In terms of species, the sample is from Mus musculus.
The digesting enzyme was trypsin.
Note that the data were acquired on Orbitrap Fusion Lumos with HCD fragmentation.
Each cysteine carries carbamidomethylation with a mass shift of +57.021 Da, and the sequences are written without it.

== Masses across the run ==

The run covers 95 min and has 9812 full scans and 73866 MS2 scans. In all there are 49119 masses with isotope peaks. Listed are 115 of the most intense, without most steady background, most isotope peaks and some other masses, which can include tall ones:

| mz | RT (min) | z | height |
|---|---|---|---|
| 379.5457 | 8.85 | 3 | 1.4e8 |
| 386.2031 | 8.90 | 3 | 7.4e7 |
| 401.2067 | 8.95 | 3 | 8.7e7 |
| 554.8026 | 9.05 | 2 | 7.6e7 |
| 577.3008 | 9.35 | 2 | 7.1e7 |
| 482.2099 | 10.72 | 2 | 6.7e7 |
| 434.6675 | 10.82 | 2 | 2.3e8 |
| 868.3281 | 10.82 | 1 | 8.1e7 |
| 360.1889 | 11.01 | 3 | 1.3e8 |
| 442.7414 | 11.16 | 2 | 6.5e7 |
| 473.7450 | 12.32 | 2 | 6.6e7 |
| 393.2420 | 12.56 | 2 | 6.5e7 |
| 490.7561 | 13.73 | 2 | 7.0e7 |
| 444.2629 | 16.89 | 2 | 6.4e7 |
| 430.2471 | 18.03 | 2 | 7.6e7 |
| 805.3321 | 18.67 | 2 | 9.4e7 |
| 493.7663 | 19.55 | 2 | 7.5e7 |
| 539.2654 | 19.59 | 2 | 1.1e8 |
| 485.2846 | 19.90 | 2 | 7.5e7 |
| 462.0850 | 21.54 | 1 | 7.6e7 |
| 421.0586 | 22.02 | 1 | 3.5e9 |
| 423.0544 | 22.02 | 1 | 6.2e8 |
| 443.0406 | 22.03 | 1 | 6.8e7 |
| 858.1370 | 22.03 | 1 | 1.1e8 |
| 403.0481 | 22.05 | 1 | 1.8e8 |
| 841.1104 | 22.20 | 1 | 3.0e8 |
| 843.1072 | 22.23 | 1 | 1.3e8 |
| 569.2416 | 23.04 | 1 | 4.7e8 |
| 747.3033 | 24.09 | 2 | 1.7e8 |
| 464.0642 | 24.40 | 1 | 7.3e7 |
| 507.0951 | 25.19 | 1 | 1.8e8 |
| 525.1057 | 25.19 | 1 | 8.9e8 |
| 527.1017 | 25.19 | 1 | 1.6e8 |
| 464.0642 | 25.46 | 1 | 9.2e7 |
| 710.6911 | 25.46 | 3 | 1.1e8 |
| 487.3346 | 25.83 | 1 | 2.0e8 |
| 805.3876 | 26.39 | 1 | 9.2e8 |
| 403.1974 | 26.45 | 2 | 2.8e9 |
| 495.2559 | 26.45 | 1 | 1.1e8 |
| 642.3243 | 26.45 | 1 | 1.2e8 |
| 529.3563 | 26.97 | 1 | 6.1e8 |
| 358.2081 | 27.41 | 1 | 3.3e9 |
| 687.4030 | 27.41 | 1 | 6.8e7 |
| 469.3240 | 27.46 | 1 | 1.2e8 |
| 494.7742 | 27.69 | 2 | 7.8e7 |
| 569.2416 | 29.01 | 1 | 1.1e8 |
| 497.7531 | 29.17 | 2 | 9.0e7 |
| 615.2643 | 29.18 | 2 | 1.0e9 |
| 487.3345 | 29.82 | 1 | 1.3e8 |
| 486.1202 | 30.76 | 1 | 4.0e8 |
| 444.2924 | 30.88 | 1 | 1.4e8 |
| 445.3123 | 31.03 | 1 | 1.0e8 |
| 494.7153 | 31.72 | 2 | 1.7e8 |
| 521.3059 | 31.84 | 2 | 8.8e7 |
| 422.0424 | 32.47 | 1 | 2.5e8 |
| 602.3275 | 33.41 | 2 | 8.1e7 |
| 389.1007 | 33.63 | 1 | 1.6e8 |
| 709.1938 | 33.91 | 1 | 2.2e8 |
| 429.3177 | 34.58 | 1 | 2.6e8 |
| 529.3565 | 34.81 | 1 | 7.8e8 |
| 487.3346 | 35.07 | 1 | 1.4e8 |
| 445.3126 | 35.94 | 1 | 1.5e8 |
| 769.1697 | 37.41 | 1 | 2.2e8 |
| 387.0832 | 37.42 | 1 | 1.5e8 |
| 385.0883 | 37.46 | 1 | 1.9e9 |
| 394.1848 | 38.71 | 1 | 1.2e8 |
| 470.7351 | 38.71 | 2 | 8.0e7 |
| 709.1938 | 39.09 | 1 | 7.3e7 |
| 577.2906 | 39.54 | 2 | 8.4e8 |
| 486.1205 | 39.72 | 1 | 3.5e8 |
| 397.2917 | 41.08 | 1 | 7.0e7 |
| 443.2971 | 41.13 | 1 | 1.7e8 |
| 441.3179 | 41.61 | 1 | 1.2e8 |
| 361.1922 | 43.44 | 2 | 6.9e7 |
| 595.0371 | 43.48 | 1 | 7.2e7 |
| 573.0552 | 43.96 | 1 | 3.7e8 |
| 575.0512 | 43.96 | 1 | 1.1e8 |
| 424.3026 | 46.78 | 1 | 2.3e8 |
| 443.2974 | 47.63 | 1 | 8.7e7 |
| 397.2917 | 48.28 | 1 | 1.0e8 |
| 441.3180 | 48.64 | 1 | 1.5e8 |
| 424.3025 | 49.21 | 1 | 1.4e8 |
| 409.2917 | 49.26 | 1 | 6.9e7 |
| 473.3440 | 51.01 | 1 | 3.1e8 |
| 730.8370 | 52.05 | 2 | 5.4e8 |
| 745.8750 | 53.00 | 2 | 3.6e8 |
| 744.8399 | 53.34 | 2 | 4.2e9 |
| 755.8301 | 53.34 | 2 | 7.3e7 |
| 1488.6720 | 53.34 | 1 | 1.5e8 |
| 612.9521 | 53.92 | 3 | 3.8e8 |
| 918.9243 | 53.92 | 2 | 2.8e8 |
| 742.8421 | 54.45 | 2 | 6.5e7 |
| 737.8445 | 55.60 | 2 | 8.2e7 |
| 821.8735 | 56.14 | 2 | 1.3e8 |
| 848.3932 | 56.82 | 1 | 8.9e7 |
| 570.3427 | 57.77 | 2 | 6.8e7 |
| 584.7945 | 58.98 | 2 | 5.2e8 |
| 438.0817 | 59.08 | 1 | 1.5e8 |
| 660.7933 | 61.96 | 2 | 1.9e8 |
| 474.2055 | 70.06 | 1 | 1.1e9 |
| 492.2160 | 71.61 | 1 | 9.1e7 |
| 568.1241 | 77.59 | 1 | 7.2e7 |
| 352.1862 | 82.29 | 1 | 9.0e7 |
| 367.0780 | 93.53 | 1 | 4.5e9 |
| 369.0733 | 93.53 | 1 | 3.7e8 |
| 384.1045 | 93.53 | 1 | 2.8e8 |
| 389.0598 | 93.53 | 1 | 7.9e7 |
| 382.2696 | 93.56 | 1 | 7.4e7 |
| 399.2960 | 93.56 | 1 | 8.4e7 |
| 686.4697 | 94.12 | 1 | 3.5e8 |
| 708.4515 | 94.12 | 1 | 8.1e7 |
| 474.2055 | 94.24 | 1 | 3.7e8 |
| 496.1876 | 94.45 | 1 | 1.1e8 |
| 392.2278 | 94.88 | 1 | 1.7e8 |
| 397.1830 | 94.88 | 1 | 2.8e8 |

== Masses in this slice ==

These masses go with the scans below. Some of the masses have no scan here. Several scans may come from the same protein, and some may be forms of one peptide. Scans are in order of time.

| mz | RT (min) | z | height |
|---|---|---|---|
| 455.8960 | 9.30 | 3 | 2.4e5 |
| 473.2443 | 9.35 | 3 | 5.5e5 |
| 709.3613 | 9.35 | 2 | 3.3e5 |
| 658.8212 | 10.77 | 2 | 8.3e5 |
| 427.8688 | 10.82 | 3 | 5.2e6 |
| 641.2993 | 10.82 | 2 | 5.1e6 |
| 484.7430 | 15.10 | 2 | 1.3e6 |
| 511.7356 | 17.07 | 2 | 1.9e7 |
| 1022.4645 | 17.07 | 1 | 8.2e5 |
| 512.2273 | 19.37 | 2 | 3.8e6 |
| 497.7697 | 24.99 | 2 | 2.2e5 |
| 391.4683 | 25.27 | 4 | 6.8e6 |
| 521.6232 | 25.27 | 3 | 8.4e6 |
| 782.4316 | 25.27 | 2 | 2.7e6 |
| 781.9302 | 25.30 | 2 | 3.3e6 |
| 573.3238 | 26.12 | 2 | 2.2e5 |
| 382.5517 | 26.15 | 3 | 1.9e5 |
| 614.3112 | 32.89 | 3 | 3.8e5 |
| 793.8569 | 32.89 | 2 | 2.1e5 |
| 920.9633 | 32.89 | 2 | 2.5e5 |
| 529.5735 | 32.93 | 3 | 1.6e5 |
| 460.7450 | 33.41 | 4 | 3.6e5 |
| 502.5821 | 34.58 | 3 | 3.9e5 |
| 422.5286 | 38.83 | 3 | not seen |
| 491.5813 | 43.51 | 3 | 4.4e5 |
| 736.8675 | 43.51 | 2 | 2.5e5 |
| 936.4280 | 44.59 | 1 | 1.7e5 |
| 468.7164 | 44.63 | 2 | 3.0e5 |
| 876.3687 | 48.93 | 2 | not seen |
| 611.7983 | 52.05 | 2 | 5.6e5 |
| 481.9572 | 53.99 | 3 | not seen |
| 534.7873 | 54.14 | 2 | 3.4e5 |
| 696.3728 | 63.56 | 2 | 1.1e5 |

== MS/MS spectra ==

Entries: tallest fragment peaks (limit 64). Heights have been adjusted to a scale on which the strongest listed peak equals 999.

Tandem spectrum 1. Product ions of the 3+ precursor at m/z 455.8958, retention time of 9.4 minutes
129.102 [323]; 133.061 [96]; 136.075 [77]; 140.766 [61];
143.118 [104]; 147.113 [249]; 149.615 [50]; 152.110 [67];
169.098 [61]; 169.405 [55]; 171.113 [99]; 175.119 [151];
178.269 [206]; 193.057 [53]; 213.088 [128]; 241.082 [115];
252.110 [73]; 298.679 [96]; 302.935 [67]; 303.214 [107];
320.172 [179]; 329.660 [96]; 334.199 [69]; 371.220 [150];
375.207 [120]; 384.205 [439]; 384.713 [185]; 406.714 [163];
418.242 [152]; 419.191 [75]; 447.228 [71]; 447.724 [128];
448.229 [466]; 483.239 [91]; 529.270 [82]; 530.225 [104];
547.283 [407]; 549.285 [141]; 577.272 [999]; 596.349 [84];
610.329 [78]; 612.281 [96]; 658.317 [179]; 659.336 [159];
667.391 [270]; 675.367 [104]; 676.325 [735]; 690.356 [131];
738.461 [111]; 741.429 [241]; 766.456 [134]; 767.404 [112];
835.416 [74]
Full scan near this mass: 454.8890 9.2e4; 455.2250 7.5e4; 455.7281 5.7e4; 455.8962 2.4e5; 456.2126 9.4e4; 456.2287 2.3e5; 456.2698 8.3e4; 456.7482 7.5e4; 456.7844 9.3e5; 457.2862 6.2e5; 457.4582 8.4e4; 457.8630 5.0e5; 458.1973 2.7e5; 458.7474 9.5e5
Peak labels: y1 (147.11) | y2 (303.21) | y2^2+ (152.11) | y3 (418.24) | y4 (547.28) | y5 (676.33) | b2 (320.17) | b3 (448.23) | b4 (577.27) | b5 (690.36) | y1-18 (129.10) | y4-18 (529.27) | y5-18 (658.32) | y5-18^2+ (329.66) | imm Y (136.08)
Top hit: RYQEIEEDRK
Reliability: confident, 99%
Protein: Coiled-coil domain-containing protein 9 (Ccdc9, Q8VC31)

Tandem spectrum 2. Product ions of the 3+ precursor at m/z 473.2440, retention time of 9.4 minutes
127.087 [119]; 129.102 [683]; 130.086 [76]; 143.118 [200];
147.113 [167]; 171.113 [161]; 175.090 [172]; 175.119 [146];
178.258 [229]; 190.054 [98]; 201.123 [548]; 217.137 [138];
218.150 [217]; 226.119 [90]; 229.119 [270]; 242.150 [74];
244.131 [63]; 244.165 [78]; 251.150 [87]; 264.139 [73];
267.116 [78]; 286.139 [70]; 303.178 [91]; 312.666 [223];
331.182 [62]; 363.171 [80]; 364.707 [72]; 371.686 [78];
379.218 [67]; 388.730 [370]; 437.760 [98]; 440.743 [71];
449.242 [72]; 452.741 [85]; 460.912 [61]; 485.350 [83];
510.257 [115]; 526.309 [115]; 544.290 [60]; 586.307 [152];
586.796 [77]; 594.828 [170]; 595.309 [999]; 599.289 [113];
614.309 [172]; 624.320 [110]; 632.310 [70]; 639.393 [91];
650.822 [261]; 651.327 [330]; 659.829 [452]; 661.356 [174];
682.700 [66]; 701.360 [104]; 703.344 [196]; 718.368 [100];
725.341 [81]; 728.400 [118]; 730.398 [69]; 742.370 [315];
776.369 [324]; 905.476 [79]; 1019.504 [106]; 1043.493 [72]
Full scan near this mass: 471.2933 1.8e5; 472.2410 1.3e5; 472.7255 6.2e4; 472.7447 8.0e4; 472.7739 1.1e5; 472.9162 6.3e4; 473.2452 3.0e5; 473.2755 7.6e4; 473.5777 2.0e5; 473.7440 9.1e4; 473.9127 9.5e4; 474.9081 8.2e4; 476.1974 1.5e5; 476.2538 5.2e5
Peak labels: y1 (147.11) | y2 (218.15) | y6 (661.36) | y6^2+ (331.18) | y7 (776.37) | y8^2+ (452.74) | y9 (1019.50) | y9^2+ (510.26) | y11^2+ (595.31) | y12^2+ (659.83) | b2 (229.12) | b3 (286.14) | y1-18 (129.10) | y1-17 (130.09) | y11-18^2+ (586.31) | y11-17^2+ (586.80) | y12-18^2+ (650.82) | y12-17^2+ (651.33) | b6-18^2+ (312.67) | a2 (201.12) | internal GL-28 (143.12) | internal GL (171.11) | internal DK (244.13)
Top hit: VEGLDKDGEKEAK
Reliability: confident, 99%
Protein: Alpha-2-macroglobulin receptor-associated protein (Lrpap1, P55302)

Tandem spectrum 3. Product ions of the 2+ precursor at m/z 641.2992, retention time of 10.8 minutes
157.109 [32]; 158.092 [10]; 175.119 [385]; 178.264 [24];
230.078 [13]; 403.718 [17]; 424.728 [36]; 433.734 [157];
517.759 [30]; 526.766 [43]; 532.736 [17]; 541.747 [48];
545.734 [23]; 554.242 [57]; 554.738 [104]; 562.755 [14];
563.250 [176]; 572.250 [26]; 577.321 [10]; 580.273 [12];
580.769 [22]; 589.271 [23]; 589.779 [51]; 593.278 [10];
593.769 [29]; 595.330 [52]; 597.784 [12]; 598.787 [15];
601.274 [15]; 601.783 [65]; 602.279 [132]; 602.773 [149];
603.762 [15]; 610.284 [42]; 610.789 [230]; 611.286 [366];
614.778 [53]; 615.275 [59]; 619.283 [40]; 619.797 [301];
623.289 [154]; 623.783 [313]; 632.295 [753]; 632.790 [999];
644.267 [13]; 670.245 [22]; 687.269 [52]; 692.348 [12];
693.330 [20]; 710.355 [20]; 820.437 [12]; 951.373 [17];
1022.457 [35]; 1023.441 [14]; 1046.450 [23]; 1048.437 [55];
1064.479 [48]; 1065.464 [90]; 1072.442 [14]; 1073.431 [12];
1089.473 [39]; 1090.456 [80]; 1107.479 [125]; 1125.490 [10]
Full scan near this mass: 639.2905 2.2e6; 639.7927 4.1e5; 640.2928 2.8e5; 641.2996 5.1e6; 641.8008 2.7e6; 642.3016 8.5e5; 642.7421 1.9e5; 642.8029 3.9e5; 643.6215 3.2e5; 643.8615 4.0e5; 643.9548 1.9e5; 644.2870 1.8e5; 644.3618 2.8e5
Peak labels: y1 (175.12) | y4 (595.33) | y5 (710.36) | y6^2+ (433.73) | y8^2+ (526.77) | b2 (230.08) | b6 (687.27) | b8 (951.37) | b9 (1107.48) | b9^2+ (554.24) | y1-18 (157.11) | y1-17 (158.09) | y4-18 (577.32) | y5-18 (692.35) | y5-17 (693.33) | y6-18^2+ (424.73) | y8-18^2+ (517.76) | b6-17 (670.25) | b9-18 (1089.47) | b9-17 (1090.46) | b9-17^2+ (545.73) | parent-18^2+ (632.30) | parent-17^2+ (632.79)
Top hit: (carb)-GEADRDTYRR
Reliability: probable, 85%
Protein: Small ribosomal subunit protein eS10 (Rps10, P63325)

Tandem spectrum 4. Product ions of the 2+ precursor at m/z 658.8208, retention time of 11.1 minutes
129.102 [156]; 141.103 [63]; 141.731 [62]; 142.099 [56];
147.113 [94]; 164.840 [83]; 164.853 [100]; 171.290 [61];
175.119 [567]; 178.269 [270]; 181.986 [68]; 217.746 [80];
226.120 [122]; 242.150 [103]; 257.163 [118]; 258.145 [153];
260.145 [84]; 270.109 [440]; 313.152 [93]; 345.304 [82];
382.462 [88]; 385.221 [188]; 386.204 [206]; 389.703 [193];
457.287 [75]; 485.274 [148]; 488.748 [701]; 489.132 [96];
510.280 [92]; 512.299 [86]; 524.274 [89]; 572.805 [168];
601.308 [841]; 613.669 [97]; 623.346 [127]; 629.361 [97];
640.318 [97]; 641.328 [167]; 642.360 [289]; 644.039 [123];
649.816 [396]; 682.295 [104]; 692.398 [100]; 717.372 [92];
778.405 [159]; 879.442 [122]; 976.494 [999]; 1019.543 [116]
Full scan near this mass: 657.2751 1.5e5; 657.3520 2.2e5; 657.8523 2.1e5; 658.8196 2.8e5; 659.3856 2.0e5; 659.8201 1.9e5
Peak labels: y1 (175.12) | y4 (512.30) | y5 (641.33) | y6 (778.41) | y6^2+ (389.70) | y7 (879.44) | y8 (976.49) | y8^2+ (488.75) | y9^2+ (524.27) | y10^2+ (572.81) | y11^2+ (601.31) | b3 (270.11) | parent-18^2+ (649.82) | internal GPA (226.12)
Top hit: DGPAPTHELSHR
Reliability: confident, 99%
Protein: Coiled-coil domain-containing protein 9 (Ccdc9, Q8VC31)

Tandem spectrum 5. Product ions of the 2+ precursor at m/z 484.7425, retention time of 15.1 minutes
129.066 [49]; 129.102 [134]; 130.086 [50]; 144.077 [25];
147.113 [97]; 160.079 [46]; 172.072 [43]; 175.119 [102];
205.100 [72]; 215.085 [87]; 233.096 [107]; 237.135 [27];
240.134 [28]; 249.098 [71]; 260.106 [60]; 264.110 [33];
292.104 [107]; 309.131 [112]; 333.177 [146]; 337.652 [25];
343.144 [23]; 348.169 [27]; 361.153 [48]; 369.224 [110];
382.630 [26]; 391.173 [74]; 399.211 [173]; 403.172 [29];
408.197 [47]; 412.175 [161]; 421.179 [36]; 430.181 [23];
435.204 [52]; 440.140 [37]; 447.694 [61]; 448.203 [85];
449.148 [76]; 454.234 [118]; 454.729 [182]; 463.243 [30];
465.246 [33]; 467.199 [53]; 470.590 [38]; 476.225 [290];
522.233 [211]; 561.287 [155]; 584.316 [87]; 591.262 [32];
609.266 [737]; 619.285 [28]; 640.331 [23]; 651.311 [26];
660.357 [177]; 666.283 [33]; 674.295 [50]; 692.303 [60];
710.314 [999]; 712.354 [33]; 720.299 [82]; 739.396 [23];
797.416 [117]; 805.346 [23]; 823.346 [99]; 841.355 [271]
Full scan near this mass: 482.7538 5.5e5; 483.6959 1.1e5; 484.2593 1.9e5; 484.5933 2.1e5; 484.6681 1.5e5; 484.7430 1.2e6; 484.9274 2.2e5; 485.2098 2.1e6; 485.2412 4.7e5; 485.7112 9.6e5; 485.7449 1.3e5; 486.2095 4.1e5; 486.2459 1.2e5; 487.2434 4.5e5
Peak labels: y1 (147.11) | y3 (333.18) | y4 (448.20) | y5 (561.29) | y6 (660.36) | y7 (797.42) | y7^2+ (399.21) | b1 (172.07) | b2 (309.13) | b3 (408.20) | y1-18 (129.10) | y1-17 (130.09) | b2-17 (292.10) | b3-17 (391.17) | b5-17 (619.29) | b7-17 (805.35) | a1 (144.08) | internal HVID (465.25)
Top hit: (carb)-QHVIDGEK
Reliability: probable, 85%
Protein: Proliferation-associated protein 2G4 (Pa2g4, P50580)

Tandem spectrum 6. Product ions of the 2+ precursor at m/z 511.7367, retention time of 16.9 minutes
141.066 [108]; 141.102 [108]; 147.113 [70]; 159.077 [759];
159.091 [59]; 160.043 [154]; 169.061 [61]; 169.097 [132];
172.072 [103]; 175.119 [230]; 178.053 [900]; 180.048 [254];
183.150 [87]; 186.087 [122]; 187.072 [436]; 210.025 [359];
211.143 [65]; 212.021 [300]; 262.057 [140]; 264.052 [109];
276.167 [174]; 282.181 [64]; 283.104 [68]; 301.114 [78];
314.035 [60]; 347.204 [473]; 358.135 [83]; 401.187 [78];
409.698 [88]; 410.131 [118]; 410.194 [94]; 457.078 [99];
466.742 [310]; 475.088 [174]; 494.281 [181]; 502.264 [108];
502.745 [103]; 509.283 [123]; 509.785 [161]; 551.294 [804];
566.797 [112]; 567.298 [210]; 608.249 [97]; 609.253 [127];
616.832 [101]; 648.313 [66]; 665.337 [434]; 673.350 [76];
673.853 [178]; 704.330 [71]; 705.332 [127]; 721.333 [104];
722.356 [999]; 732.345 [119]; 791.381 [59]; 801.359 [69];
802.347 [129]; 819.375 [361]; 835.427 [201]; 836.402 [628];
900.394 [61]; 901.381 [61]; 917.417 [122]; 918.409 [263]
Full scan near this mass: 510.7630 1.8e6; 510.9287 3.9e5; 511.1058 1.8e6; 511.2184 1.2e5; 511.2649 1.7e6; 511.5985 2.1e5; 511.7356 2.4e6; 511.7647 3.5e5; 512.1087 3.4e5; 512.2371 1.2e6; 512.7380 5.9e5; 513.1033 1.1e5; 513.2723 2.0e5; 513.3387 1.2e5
Peak labels: y1 (175.12) | y2 (276.17) | y3 (347.20) | y5 (551.29) | y6 (665.34) | y7 (722.36) | y8 (836.40) | b2 (187.07) | b3 (301.11) | b4 (358.14) | y6-17 (648.31) | y7-17 (705.33) | y8-17 (819.38) | y8-18^2+ (409.70) | y8-17^2+ (410.19) | b2-18 (169.06) | b3-18 (283.10) | a2 (159.08) | internal NG (172.07) | internal AN (186.09)
Top hit: DANGNGFATR
Reliability: confident, 99%
Protein: a variant or close relative of Small ribosomal subunit protein eS4 (Rps4x, P62702)

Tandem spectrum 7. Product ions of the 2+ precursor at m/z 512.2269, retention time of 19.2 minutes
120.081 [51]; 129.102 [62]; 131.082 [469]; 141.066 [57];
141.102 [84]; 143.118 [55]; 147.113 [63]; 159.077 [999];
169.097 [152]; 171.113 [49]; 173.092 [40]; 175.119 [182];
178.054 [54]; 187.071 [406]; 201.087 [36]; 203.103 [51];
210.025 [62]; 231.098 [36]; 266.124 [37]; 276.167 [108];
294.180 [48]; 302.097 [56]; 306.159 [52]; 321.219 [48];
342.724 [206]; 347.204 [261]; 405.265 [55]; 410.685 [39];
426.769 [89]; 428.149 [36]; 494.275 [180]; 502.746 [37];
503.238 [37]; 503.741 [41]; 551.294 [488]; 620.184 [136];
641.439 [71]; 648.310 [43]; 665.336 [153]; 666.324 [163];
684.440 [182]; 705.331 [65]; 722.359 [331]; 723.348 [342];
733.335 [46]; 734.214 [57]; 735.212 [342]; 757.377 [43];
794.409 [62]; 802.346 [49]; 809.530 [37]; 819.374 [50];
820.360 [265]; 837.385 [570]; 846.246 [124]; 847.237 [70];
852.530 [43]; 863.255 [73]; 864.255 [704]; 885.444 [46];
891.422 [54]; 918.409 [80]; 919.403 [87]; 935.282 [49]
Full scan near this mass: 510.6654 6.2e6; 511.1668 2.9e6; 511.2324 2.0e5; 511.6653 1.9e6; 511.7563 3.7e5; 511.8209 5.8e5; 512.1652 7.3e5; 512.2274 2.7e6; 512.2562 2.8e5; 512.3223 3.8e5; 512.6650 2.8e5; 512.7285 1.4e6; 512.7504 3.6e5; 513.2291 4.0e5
Relative to scan 6, this peptide measures about 0.98 Da heavier. The peaks in common include scan 6's b2, y1, y2, y3, y5, y6 and y7. Shifted by that mass: scan 6's b3 to 302.10, y8 to 837.39.
Peak labels: y1 (175.12) | y2 (276.17) | y3 (347.20) | y4 (494.28) | y5 (551.29) | y6 (665.34) | y7 (722.36) | y8 (837.39) | b2 (187.07) | b3 (302.10) | y6-17 (648.31) | y7-17 (705.33) | y8-18 (819.37) | y8-17 (820.36) | y8-17^2+ (410.69) | a2 (159.08) | internal AT (173.09) | imm F (120.08)
Top hit: DAN(deam)GNGFATR
Reliability: confident, 98%
Protein: a variant or close relative of Small ribosomal subunit protein eS4 (Rps4x, P62702)

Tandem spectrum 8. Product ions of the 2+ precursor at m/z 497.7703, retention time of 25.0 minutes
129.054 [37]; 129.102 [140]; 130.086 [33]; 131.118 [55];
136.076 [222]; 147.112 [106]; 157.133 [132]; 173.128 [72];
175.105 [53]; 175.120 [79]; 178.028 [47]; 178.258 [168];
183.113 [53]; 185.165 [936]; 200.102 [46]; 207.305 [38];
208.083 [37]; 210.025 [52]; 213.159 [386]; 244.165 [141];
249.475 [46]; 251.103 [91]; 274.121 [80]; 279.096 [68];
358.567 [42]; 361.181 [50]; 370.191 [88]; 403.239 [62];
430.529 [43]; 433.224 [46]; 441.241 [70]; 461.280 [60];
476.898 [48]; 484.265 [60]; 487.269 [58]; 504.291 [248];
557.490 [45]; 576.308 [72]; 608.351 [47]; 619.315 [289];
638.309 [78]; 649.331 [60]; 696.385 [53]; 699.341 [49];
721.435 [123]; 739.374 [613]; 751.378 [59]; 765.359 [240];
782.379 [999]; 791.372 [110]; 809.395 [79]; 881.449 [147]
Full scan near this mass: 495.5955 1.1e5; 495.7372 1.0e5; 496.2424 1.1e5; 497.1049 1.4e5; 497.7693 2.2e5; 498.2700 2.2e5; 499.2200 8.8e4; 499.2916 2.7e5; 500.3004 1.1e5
Peak labels: y1 (175.12) | y3 (403.24) | y4 (504.29) | y5 (619.32) | y6 (782.38) | y7 (881.45) | b2 (213.16) | y4-17 (487.27) | y6-17 (765.36) | a2 (185.17) | internal YD-28 (251.10) | internal YD (279.10) | imm Y (136.08)
Top hit: LVYDTK(carb)GR
Reliability: probable, 90%
Protein: a variant or close relative of Small ribosomal subunit protein eS4 (Rps4x, P62702)

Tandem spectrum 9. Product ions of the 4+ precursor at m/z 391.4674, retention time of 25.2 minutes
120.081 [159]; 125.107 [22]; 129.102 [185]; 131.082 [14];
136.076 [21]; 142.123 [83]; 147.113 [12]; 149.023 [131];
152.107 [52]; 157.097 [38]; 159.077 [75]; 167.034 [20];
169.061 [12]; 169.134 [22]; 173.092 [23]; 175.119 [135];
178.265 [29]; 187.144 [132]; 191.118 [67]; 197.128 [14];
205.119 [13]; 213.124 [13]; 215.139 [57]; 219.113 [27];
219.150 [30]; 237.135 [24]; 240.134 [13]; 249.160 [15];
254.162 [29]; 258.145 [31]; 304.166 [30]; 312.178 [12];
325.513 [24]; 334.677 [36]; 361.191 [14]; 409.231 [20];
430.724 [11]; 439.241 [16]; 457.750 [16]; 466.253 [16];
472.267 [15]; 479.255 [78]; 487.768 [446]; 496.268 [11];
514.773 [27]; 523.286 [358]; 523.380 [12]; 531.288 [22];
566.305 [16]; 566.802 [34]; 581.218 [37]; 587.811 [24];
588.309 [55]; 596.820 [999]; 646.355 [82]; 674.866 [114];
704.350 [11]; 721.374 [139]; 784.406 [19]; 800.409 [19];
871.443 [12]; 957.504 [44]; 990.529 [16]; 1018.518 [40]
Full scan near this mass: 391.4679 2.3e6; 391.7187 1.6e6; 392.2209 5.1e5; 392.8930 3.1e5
Peak labels: y1 (175.12) | y2 (312.18) | y3 (409.23) | y3^2+ (205.12) | y4 (466.25) | y7 (721.37) | y7^2+ (361.19) | y8^2+ (439.24) | y9^2+ (487.77) | y9^3+ (325.51) | y10^2+ (523.29) | y11^2+ (596.82) | y12^2+ (646.36) | y13^2+ (674.87) | b2 (215.14) | y7-17 (704.35) | y8-17^2+ (430.72) | y9-17 (957.50) | y9-17^2+ (479.26) | y10-17^2+ (514.77) | y11-18^2+ (587.81) | y11-17^2+ (588.31) | b2-18 (197.13) | a2 (187.14) | internal GV-28 (129.10) | internal TG-28 (131.08) | internal GV (157.10) | internal TG (159.08) | internal FA-28 (191.12) | internal FA (219.11) | internal TGV-18 (240.13) | internal PR (254.16) | internal TGV (258.15) | internal GVF (304.17) | internal FAPR (472.27) | internal PRPSAG (566.31) | imm F (120.08)
Top hit: LTGVFAPRPSAGPHR
Reliability: confident, 99%
Protein: a variant or close relative of Small ribosomal subunit protein eS4 (Rps4x, P62702)

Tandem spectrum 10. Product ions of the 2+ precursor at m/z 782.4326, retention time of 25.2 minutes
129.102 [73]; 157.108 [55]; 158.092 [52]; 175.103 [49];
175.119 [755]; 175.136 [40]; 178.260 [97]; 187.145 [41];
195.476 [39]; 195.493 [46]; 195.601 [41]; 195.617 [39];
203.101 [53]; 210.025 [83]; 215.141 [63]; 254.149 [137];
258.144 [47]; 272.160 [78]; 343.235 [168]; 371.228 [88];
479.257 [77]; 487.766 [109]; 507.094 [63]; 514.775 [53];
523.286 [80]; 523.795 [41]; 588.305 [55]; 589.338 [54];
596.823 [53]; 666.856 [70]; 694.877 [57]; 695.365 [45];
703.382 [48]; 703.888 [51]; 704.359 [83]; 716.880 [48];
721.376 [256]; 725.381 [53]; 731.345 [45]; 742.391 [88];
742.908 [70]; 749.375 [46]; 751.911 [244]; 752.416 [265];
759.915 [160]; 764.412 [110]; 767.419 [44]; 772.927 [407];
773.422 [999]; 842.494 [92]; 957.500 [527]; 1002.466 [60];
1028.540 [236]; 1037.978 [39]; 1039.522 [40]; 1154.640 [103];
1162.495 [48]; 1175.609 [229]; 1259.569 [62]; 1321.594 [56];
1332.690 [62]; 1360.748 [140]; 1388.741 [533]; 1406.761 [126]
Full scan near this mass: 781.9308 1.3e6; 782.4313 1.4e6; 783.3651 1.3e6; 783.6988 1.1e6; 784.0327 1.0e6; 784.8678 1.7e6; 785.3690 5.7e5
Peak labels: y1 (175.12) | y7 (721.38) | y9^2+ (487.77) | y10^2+ (523.29) | y11^2+ (596.82) | y14^2+ (725.38) | b2 (215.14) | b3 (272.16) | b4 (371.23) | b6 (589.34) | b8 (842.49) | b12 (1154.64) | b14 (1388.74) | b14^2+ (694.88) | y1-18 (157.11) | y1-17 (158.09) | y7-17 (704.36) | y9-17 (957.50) | y9-17^2+ (479.26) | y10-17 (1028.54) | y10-17^2+ (514.78) | y11-17 (1175.61) | y11-17^2+ (588.31) | y14-17^2+ (716.88) | b3-18 (254.15) | a2 (187.15) | a4 (343.24) | a14 (1360.75) | parent-18^2+ (772.93) | parent-17^2+ (773.42) | internal TGV (258.14)
Top hit: LTGVFAPRPSAGPHR isolated at M+1
Reliability: confident, 99%
Protein: a variant or close relative of Small ribosomal subunit protein eS4 (Rps4x, P62702)

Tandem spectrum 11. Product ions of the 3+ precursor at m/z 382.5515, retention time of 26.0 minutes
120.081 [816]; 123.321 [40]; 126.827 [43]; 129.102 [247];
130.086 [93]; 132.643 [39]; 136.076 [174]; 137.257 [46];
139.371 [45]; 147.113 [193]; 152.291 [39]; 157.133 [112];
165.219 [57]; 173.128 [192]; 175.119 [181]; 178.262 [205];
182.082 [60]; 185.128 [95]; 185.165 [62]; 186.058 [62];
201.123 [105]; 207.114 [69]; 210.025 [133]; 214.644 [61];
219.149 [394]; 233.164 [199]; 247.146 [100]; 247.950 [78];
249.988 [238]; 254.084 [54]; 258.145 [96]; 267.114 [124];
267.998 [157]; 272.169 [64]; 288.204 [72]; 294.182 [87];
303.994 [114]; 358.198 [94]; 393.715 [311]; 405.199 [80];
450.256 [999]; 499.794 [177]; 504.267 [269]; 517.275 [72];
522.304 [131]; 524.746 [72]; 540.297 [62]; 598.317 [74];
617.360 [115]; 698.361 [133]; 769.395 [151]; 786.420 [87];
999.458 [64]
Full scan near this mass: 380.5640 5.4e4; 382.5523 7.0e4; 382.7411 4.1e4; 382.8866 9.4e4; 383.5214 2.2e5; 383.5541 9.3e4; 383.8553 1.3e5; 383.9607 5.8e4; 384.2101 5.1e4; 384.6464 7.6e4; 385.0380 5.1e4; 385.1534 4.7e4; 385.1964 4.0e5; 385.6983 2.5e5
Peak labels: y1 (175.12) | y2 (272.17) | y3^2+ (214.64) | y6^2+ (358.20) | y7 (786.42) | y7^2+ (393.72) | y8^2+ (450.26) | y9^2+ (499.79) | b2 (247.15) | y4-17 (540.30) | y6-17 (698.36) | y7-17 (769.40) | a2 (219.15) | internal IA-28 (157.13) | internal IA (185.13) | imm F (120.08)
Top hit: FVIATGERPR
Reliability: confident, 99%
Protein: Thioredoxin reductase 3 (Txnrd3, Q99MD6)

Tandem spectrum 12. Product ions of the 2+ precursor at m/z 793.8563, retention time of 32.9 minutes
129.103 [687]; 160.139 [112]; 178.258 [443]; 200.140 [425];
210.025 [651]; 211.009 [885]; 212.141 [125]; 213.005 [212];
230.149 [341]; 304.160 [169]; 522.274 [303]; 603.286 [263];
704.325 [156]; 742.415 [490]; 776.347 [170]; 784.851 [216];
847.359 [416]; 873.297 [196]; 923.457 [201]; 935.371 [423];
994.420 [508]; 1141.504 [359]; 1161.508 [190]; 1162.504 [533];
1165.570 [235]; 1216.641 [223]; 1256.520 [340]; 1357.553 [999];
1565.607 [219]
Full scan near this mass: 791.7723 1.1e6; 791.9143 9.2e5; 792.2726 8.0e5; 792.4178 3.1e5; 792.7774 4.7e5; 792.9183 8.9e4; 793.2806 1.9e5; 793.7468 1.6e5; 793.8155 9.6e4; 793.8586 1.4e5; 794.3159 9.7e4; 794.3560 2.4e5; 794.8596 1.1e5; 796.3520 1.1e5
Peak labels: y5 (603.29) | y7 (847.36) | y8 (994.42) | y9 (1141.50) | y10 (1256.52) | y11 (1357.55) | b2 (230.15) | b2-18 (212.14) | parent-18^2+ (784.85)
Top hit: TKTDFFEDENGQR
Reliability: confident, 99%
Protein: Fatty acid CoA ligase Acsl3 (Acsl3, Q9CZW4)

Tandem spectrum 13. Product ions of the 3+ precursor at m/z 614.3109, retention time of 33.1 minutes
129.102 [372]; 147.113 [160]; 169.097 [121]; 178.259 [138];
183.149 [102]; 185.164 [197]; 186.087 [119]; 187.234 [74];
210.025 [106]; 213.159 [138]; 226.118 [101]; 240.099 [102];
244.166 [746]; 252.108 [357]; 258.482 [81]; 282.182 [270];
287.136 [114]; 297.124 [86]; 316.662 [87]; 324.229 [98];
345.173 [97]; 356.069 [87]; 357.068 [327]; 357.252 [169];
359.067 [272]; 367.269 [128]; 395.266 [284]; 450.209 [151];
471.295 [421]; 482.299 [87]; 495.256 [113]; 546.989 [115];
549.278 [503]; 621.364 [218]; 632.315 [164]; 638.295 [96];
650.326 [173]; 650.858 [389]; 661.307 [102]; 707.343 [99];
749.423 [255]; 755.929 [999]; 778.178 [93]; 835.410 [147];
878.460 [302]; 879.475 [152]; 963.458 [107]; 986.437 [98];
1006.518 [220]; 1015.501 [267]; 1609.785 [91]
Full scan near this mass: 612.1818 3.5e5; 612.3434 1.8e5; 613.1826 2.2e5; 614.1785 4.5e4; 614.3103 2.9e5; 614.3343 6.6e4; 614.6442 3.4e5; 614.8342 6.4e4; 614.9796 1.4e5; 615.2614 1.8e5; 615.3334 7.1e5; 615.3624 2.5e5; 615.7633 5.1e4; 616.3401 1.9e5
Peak labels: y1 (147.11) | y2 (244.17) | y3 (357.25) | y5 (621.36) | y6 (749.42) | y7 (878.46) | y8 (1006.52) | b2 (252.11) | b4 (450.21) | b5 (549.28) | b6 (650.33) | b7 (707.34) | b8 (835.41) | b9 (963.46) | b12^2+ (661.31) | y1-18 (129.10) | y8-17^2+ (495.26) | b6-18 (632.32) | b6-18^2+ (316.66) | b7-18^2+ (345.17) | internal GQ (186.09) | internal TGQ (287.14)
Top hit: HNPTVTGQQEQTYLPK
Reliability: confident, 99%
Protein: La-related protein 4 (Larp4, Q8BWW4)

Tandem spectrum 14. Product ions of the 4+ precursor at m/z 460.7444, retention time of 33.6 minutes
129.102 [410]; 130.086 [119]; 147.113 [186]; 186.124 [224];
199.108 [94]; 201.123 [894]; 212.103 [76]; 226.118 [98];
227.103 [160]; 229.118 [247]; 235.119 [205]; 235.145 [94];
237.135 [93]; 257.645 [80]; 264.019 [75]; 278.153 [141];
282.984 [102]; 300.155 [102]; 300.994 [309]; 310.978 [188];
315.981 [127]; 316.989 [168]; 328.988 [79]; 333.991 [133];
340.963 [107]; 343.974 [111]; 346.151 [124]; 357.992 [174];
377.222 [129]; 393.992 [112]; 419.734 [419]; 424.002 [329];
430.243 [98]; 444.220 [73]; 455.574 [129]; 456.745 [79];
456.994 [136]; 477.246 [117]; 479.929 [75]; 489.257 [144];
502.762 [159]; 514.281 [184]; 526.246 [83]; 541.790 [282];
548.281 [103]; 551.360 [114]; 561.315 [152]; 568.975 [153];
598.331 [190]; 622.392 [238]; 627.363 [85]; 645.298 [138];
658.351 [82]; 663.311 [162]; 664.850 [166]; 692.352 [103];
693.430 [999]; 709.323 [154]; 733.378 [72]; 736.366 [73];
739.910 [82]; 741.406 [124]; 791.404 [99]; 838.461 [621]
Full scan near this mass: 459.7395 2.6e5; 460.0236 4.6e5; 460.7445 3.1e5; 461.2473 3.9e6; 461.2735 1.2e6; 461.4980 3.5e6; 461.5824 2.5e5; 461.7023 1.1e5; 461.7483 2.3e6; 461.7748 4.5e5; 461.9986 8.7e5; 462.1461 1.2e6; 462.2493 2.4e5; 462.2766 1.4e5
Peak labels: none
Top hit: no reliable match

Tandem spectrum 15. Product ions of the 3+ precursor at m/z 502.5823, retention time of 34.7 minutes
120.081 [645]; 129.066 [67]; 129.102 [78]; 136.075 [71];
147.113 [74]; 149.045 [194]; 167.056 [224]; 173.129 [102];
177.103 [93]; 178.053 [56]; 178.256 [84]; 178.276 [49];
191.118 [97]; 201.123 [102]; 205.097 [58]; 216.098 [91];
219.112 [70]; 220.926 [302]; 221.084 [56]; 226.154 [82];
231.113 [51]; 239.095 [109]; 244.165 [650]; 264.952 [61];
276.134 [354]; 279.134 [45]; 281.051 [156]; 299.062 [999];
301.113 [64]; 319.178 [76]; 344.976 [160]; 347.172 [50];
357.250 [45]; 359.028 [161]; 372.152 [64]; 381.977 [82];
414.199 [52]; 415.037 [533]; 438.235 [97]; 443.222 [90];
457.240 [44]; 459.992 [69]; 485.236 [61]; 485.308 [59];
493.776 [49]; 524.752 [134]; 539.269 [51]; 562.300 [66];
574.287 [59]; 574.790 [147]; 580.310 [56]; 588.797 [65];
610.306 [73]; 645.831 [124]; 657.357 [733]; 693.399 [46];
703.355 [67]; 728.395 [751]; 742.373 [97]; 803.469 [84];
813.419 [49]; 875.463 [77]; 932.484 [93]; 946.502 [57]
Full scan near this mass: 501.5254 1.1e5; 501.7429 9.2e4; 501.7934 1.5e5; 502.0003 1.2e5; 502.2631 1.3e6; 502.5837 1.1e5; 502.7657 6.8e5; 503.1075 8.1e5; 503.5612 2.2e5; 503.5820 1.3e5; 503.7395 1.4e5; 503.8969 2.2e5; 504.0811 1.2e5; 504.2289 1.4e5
Peak labels: y1 (147.11) | y2 (244.17) | y8 (946.50) | y9^2+ (539.27) | y10^2+ (574.79) | y11^2+ (610.31) | y12^2+ (645.83) | b2 (216.10) | y1-18 (129.10) | y2-18 (226.15) | imm F (120.08)
Top hit: TNAAAMNMGRPFPK
Reliability: confident, 99%
Protein: La-related protein 4 (Larp4, Q8BWW4)
Probable co-eluting peptide: AGFAGDQIPK/2 at m/z 502.26, with b2 (129.07) | b3 (276.13) | b4 (347.17) | y3 (357.25) | y4 (485.31) | y6 (657.36) | y7 (728.40) | y8 (875.46) | y9 (932.48)

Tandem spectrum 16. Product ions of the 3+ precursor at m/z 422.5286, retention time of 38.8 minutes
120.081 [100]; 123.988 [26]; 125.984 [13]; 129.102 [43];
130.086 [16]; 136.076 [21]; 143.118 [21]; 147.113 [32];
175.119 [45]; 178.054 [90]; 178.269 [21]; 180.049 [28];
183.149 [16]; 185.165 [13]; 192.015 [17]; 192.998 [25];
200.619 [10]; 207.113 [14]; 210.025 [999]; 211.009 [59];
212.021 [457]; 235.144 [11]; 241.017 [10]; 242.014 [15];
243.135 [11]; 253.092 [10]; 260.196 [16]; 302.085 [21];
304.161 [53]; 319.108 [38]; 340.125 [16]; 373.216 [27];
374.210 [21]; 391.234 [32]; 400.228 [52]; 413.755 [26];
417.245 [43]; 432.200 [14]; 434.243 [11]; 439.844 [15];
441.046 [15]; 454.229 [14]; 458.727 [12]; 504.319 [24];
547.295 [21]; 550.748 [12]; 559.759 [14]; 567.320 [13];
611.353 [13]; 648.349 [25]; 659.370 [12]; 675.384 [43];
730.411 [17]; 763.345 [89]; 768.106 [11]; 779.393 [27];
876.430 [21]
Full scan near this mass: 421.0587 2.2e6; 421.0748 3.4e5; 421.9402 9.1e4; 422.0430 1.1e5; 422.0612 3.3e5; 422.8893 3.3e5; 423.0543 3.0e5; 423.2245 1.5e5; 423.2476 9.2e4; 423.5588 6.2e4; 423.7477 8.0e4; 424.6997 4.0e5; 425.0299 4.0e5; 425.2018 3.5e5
Peak labels: y1 (175.12) | y3 (400.23) | y3^2+ (200.62) | y4 (547.30) | y5 (648.35) | y6 (779.39) | y7^2+ (458.73) | y9^2+ (559.76) | y9-18^2+ (550.75) | a2 (207.11) | imm F (120.08)
Top hit: FSDHMTFPQR
Reliability: probable, 90%
Protein: UDP-glucuronosyltransferase 1A6 (Ugt1a6, Q64435)

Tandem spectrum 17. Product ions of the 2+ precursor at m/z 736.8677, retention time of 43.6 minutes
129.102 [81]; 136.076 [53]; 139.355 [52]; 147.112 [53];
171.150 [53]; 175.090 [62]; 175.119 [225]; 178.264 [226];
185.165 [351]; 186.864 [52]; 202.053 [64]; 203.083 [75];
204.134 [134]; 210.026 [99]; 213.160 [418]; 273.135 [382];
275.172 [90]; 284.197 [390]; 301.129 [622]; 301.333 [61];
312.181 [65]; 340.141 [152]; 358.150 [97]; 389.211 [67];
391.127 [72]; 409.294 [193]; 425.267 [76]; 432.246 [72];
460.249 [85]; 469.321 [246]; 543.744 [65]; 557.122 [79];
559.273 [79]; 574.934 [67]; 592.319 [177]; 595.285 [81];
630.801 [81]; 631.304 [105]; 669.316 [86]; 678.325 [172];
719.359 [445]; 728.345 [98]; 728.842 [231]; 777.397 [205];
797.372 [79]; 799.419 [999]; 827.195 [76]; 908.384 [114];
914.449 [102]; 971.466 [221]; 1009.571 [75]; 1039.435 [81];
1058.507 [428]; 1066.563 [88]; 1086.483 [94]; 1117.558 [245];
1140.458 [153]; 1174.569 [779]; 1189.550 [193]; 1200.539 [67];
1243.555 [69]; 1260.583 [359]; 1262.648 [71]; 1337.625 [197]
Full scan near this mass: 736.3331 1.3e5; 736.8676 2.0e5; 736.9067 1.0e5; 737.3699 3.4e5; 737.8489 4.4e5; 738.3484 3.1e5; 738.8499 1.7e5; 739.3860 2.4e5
Peak labels: y1 (175.12) | y2 (312.18) | y3 (425.27) | y6 (799.42) | y7 (914.45) | y8 (971.47) | y9 (1058.51) | y10 (1189.55) | y10^2+ (595.29) | y11 (1260.58) | y11^2+ (630.80) | b2 (213.16) | b3 (284.20) | y11-17 (1243.56) | y12-18^2+ (678.33) | a2 (185.17) | parent-17^2+ (728.35) | internal MSGD (391.13) | imm Y (136.08) | y11^2+ isotope (631.30)
Top hit: VLAMSGDPNYLHR
Reliability: confident, 99%
Protein: Serine/threonine-protein phosphatase 2A 65 kDa regulatory subunit A alpha isoform (Ppp2r1a, Q76MZ3)

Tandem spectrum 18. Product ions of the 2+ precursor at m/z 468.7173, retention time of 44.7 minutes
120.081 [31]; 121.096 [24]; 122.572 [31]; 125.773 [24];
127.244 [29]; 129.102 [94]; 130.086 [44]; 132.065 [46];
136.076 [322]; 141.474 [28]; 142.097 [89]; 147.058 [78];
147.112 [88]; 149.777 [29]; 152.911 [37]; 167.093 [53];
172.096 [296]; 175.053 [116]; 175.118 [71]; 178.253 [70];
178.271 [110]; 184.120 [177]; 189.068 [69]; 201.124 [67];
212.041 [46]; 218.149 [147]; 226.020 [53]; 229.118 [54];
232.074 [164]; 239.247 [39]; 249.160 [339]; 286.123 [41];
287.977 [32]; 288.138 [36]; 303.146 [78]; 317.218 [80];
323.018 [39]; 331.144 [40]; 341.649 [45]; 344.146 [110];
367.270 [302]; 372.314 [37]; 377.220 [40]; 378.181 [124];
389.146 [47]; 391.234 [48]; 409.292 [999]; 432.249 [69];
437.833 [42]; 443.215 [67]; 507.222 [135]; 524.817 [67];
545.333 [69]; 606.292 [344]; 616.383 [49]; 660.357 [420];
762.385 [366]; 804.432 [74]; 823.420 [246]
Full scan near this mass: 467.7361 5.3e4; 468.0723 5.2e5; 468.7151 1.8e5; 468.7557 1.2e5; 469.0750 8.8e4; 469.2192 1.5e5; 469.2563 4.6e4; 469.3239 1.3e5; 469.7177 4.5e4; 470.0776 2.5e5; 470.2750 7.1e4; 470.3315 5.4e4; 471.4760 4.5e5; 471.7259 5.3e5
Peak labels: y1 (147.11) | y2 (218.15) | y3 (378.18) | y4 (507.22) | y5 (606.29) | y7 (762.39) | b1 (175.05) | b2 (232.07) | b3 (331.14) | y1-18 (129.10) | y1-17 (130.09) | y2-17 (201.12) | a1 (147.06) | a3 (303.15) | internal VEC (389.15)
Top hit: (carb)-MGVVECAK
Reliability: probable, 90%
Protein: Proliferation-associated protein 2G4 (Pa2g4, P50580)

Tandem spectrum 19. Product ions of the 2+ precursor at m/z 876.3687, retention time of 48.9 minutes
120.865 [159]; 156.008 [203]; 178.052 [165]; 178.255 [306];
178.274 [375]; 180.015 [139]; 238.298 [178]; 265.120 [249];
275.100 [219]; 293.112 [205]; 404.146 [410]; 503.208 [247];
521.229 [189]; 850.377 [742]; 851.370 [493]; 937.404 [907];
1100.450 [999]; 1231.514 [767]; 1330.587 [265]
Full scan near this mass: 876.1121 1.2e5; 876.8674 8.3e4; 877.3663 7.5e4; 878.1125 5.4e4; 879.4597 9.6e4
Peak labels: y7 (850.38) | y8 (937.40) | y9 (1100.45) | y10 (1231.51) | y11 (1330.59) | b2 (293.11) | b4 (521.23) | b2-18 (275.10) | b3-18 (404.15) | b4-18 (503.21) | a2 (265.12)
Top hit: EYEVMYSPSCETTR
Reliability: probable, 90%
Protein: La-related protein 4 (Larp4, Q8BWW4)

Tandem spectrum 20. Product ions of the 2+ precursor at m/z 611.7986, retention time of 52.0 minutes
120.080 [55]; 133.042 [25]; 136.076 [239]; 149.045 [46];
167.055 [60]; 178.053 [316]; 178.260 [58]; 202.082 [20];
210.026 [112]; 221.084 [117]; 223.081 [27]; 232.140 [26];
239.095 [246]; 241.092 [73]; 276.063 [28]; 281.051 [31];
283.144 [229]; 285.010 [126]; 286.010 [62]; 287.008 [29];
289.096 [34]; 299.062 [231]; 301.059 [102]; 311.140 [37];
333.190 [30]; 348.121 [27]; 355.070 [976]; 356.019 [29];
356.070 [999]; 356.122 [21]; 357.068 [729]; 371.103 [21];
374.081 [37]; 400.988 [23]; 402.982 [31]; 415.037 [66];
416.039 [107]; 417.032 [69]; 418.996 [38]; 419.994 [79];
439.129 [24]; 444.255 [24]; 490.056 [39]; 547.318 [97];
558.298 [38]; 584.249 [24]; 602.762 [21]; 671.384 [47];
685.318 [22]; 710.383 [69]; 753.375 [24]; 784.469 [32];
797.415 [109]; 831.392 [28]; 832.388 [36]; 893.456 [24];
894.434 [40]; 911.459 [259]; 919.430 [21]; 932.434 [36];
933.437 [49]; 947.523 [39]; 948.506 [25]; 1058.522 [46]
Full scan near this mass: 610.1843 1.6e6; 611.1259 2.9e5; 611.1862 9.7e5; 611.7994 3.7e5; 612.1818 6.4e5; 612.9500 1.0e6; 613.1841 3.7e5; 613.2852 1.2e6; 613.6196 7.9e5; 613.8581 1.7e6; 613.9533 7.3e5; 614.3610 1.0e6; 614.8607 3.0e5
Peak labels: y2 (232.14) | y3 (333.19) | y5 (547.32) | y6 (710.38) | y7 (797.42) | y8 (911.46) | y9 (1058.52) | b2 (311.14) | y8-18 (893.46) | y8-17 (894.43) | a2 (283.14) | imm F (120.08) | imm Y (136.08)
Top hit: YFNSYTLTGR isolated at M+1
Reliability: probable, 90%

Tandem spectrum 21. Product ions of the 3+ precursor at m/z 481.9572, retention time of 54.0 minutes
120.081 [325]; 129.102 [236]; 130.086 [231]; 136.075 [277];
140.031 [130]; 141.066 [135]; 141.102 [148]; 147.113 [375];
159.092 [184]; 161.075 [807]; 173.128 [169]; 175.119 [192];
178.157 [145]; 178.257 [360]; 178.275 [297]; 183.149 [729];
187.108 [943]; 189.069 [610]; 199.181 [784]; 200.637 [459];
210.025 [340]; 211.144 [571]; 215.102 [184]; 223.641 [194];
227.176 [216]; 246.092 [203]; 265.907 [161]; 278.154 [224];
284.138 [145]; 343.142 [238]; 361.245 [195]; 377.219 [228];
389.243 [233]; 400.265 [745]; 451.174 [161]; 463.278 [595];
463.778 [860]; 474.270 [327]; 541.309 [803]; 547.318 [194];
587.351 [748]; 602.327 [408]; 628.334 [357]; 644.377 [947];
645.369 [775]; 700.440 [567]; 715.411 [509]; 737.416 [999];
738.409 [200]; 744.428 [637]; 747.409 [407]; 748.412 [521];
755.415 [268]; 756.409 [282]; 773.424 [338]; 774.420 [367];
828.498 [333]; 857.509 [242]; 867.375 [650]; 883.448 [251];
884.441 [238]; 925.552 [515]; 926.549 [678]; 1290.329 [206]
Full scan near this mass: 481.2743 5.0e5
Peak labels: y1 (147.11) | y3 (389.24) | y5 (645.37) | y6 (744.43) | y7 (857.51) | b3 (377.22) | b4 (474.27) | b5 (587.35) | b6 (700.44) | b7^2+ (400.27) | y1-18 (129.10) | y1-17 (130.09) | y5-17 (628.33) | imm F (120.08)
Top hit: KFTPILVQQLEK
Reliability: confident, 99%
Protein: Thioredoxin reductase 3 (Txnrd3, Q99MD6)

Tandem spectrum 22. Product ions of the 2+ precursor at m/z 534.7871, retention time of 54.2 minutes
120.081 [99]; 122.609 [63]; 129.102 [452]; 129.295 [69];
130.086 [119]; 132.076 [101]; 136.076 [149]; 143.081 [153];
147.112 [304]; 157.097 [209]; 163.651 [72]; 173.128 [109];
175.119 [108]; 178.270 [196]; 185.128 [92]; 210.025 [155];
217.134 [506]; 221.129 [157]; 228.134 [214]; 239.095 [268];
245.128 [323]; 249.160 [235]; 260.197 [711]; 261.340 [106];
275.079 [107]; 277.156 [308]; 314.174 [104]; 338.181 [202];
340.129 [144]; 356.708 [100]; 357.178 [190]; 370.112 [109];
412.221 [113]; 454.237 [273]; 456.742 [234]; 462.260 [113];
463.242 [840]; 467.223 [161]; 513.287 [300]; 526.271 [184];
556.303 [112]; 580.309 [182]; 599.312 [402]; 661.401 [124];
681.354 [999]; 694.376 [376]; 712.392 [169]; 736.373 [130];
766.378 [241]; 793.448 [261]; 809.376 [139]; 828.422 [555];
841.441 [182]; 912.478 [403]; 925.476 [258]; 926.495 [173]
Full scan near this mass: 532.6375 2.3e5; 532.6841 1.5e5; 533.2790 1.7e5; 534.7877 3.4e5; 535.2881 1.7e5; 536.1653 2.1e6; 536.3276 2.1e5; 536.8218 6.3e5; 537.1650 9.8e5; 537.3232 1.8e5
Peak labels: y1 (147.11) | y2 (260.20) | y4 (462.26) | y5 (599.31) | y6 (712.39) | y6^2+ (356.71) | y7 (841.44) | y8 (912.48) | y8^2+ (456.74) | b1 (157.10) | b2 (228.13) | b3 (357.18) | b7 (809.38) | y1-17 (130.09) | y6-18 (694.38) | y7-18^2+ (412.22) | a1 (129.10) | parent-17^2+ (526.27) | internal LHS (338.18) | internal ELHS (467.22)
Top hit: (carb)-LAELHSDLK
Reliability: probable, 85%
Protein: Alpha-2-macroglobulin receptor-associated protein (Lrpap1, P55302)

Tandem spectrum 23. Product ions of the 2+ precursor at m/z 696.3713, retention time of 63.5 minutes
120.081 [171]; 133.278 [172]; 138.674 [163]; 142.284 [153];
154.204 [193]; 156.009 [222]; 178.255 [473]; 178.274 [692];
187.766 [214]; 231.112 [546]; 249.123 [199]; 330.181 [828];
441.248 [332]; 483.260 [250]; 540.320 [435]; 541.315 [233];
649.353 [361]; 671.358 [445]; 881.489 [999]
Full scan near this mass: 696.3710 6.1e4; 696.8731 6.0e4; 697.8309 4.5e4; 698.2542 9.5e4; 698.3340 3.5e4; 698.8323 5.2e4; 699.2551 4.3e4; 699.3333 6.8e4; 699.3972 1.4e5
Peak labels: y7 (671.36) | y9 (881.49) | y9^2+ (441.25) | b2 (249.12) | b2-18 (231.11) | b3-18 (330.18) | imm F (120.08)
Top hit: FTVYPIMPAAGPK
Reliability: probable, 90%
Protein: E3 ubiquitin-protein ligase HERC2 (Herc2, Q4U2R1)

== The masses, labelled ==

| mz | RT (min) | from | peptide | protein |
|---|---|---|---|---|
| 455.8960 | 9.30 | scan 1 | RYQEIEEDRK | Ccdc9 |
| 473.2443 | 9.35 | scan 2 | VEGLDKDGEKEAK | Lrpap1 |
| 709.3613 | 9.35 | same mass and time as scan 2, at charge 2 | VEGLDKDGEKEAK | Lrpap1 |
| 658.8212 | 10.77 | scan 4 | DGPAPTHELSHR | Ccdc9 |
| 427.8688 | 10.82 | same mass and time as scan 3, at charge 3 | (carb)-GEADRDTYRR | Rps10 |
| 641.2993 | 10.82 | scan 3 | (carb)-GEADRDTYRR | Rps10 |
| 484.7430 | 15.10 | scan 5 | (carb)-QHVIDGEK | Pa2g4 |
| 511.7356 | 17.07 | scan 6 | DANGNGFATR | a variant or close relative of Rps4x |
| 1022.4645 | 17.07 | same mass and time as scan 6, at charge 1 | DANGNGFATR | a variant or close relative of Rps4x |
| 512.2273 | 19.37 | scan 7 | DAN(deam)GNGFATR | a variant or close relative of Rps4x |
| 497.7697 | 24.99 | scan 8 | LVYDTK(carb)GR | a variant or close relative of Rps4x |
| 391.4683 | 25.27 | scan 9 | LTGVFAPRPSAGPHR | a variant or close relative of Rps4x |
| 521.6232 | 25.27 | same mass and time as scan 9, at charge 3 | LTGVFAPRPSAGPHR | a variant or close relative of Rps4x |
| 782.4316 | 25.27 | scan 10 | LTGVFAPRPSAGPHR isolated at M+1 | a variant or close relative of Rps4x |
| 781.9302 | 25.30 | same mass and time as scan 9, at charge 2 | LTGVFAPRPSAGPHR | a variant or close relative of Rps4x |
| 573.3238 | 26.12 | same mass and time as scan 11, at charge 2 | FVIATGERPR | Txnrd3 |
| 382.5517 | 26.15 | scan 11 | FVIATGERPR | Txnrd3 |
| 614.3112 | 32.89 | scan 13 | HNPTVTGQQEQTYLPK | Larp4 |
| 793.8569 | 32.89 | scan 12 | TKTDFFEDENGQR | Acsl3 |
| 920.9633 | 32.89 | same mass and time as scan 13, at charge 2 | HNPTVTGQQEQTYLPK | Larp4 |
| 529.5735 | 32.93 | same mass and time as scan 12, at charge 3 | TKTDFFEDENGQR | Acsl3 |
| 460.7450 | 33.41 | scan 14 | unknown | - |
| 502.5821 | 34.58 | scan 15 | TNAAAMNMGRPFPK | Larp4 |
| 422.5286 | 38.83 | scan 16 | FSDHMTFPQR | Ugt1a6 |
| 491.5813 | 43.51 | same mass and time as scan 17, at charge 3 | VLAMSGDPNYLHR | Ppp2r1a |
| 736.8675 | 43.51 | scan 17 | VLAMSGDPNYLHR | Ppp2r1a |
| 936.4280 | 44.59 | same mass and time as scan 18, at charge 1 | (carb)-MGVVECAK | Pa2g4 |
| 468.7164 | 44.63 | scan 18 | (carb)-MGVVECAK | Pa2g4 |
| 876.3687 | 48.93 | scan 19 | EYEVMYSPSCETTR | Larp4 |
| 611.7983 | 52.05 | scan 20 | YFNSYTLTGR isolated at M+1 | - |
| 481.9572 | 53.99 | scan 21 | KFTPILVQQLEK | Txnrd3 |
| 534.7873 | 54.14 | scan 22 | (carb)-LAELHSDLK | Lrpap1 |
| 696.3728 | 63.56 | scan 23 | FTVYPIMPAAGPK | Herc2 |

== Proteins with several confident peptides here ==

- Scans 1 and 4: 2 peptides of Coiled-coil domain-containing protein 9 (Ccdc9, Q8VC31). These scans cover residues 34-43 and 302-313 of its 543 residues.
- Scans 2 and 22: 2 peptides of Alpha-2-macroglobulin receptor-associated protein (Lrpap1, P55302). These scans cover residues 79-87 and 101-113 of its 360 residues.
- Scans 5 and 18: 2 peptides of Proliferation-associated protein 2G4 (Pa2g4, P50580). These scans cover residues 192-199 and 291-298 of its 394 residues.
- Scans 6, 7, 8, 9 and 10: 3 peptides of Small ribosomal subunit protein eS4 (Rps4x, P62702) or of its close relatives.
- Scans 11 and 21: 2 peptides of Thioredoxin reductase 3 (Txnrd3, Q99MD6). These scans cover residues 310-319 and 403-414 of its 652 residues.
- Scans 13, 15 and 19: 3 peptides of La-related protein 4 (Larp4, Q8BWW4). These scans cover residues 63-76, 354-367 and 408-423 of its 719 residues.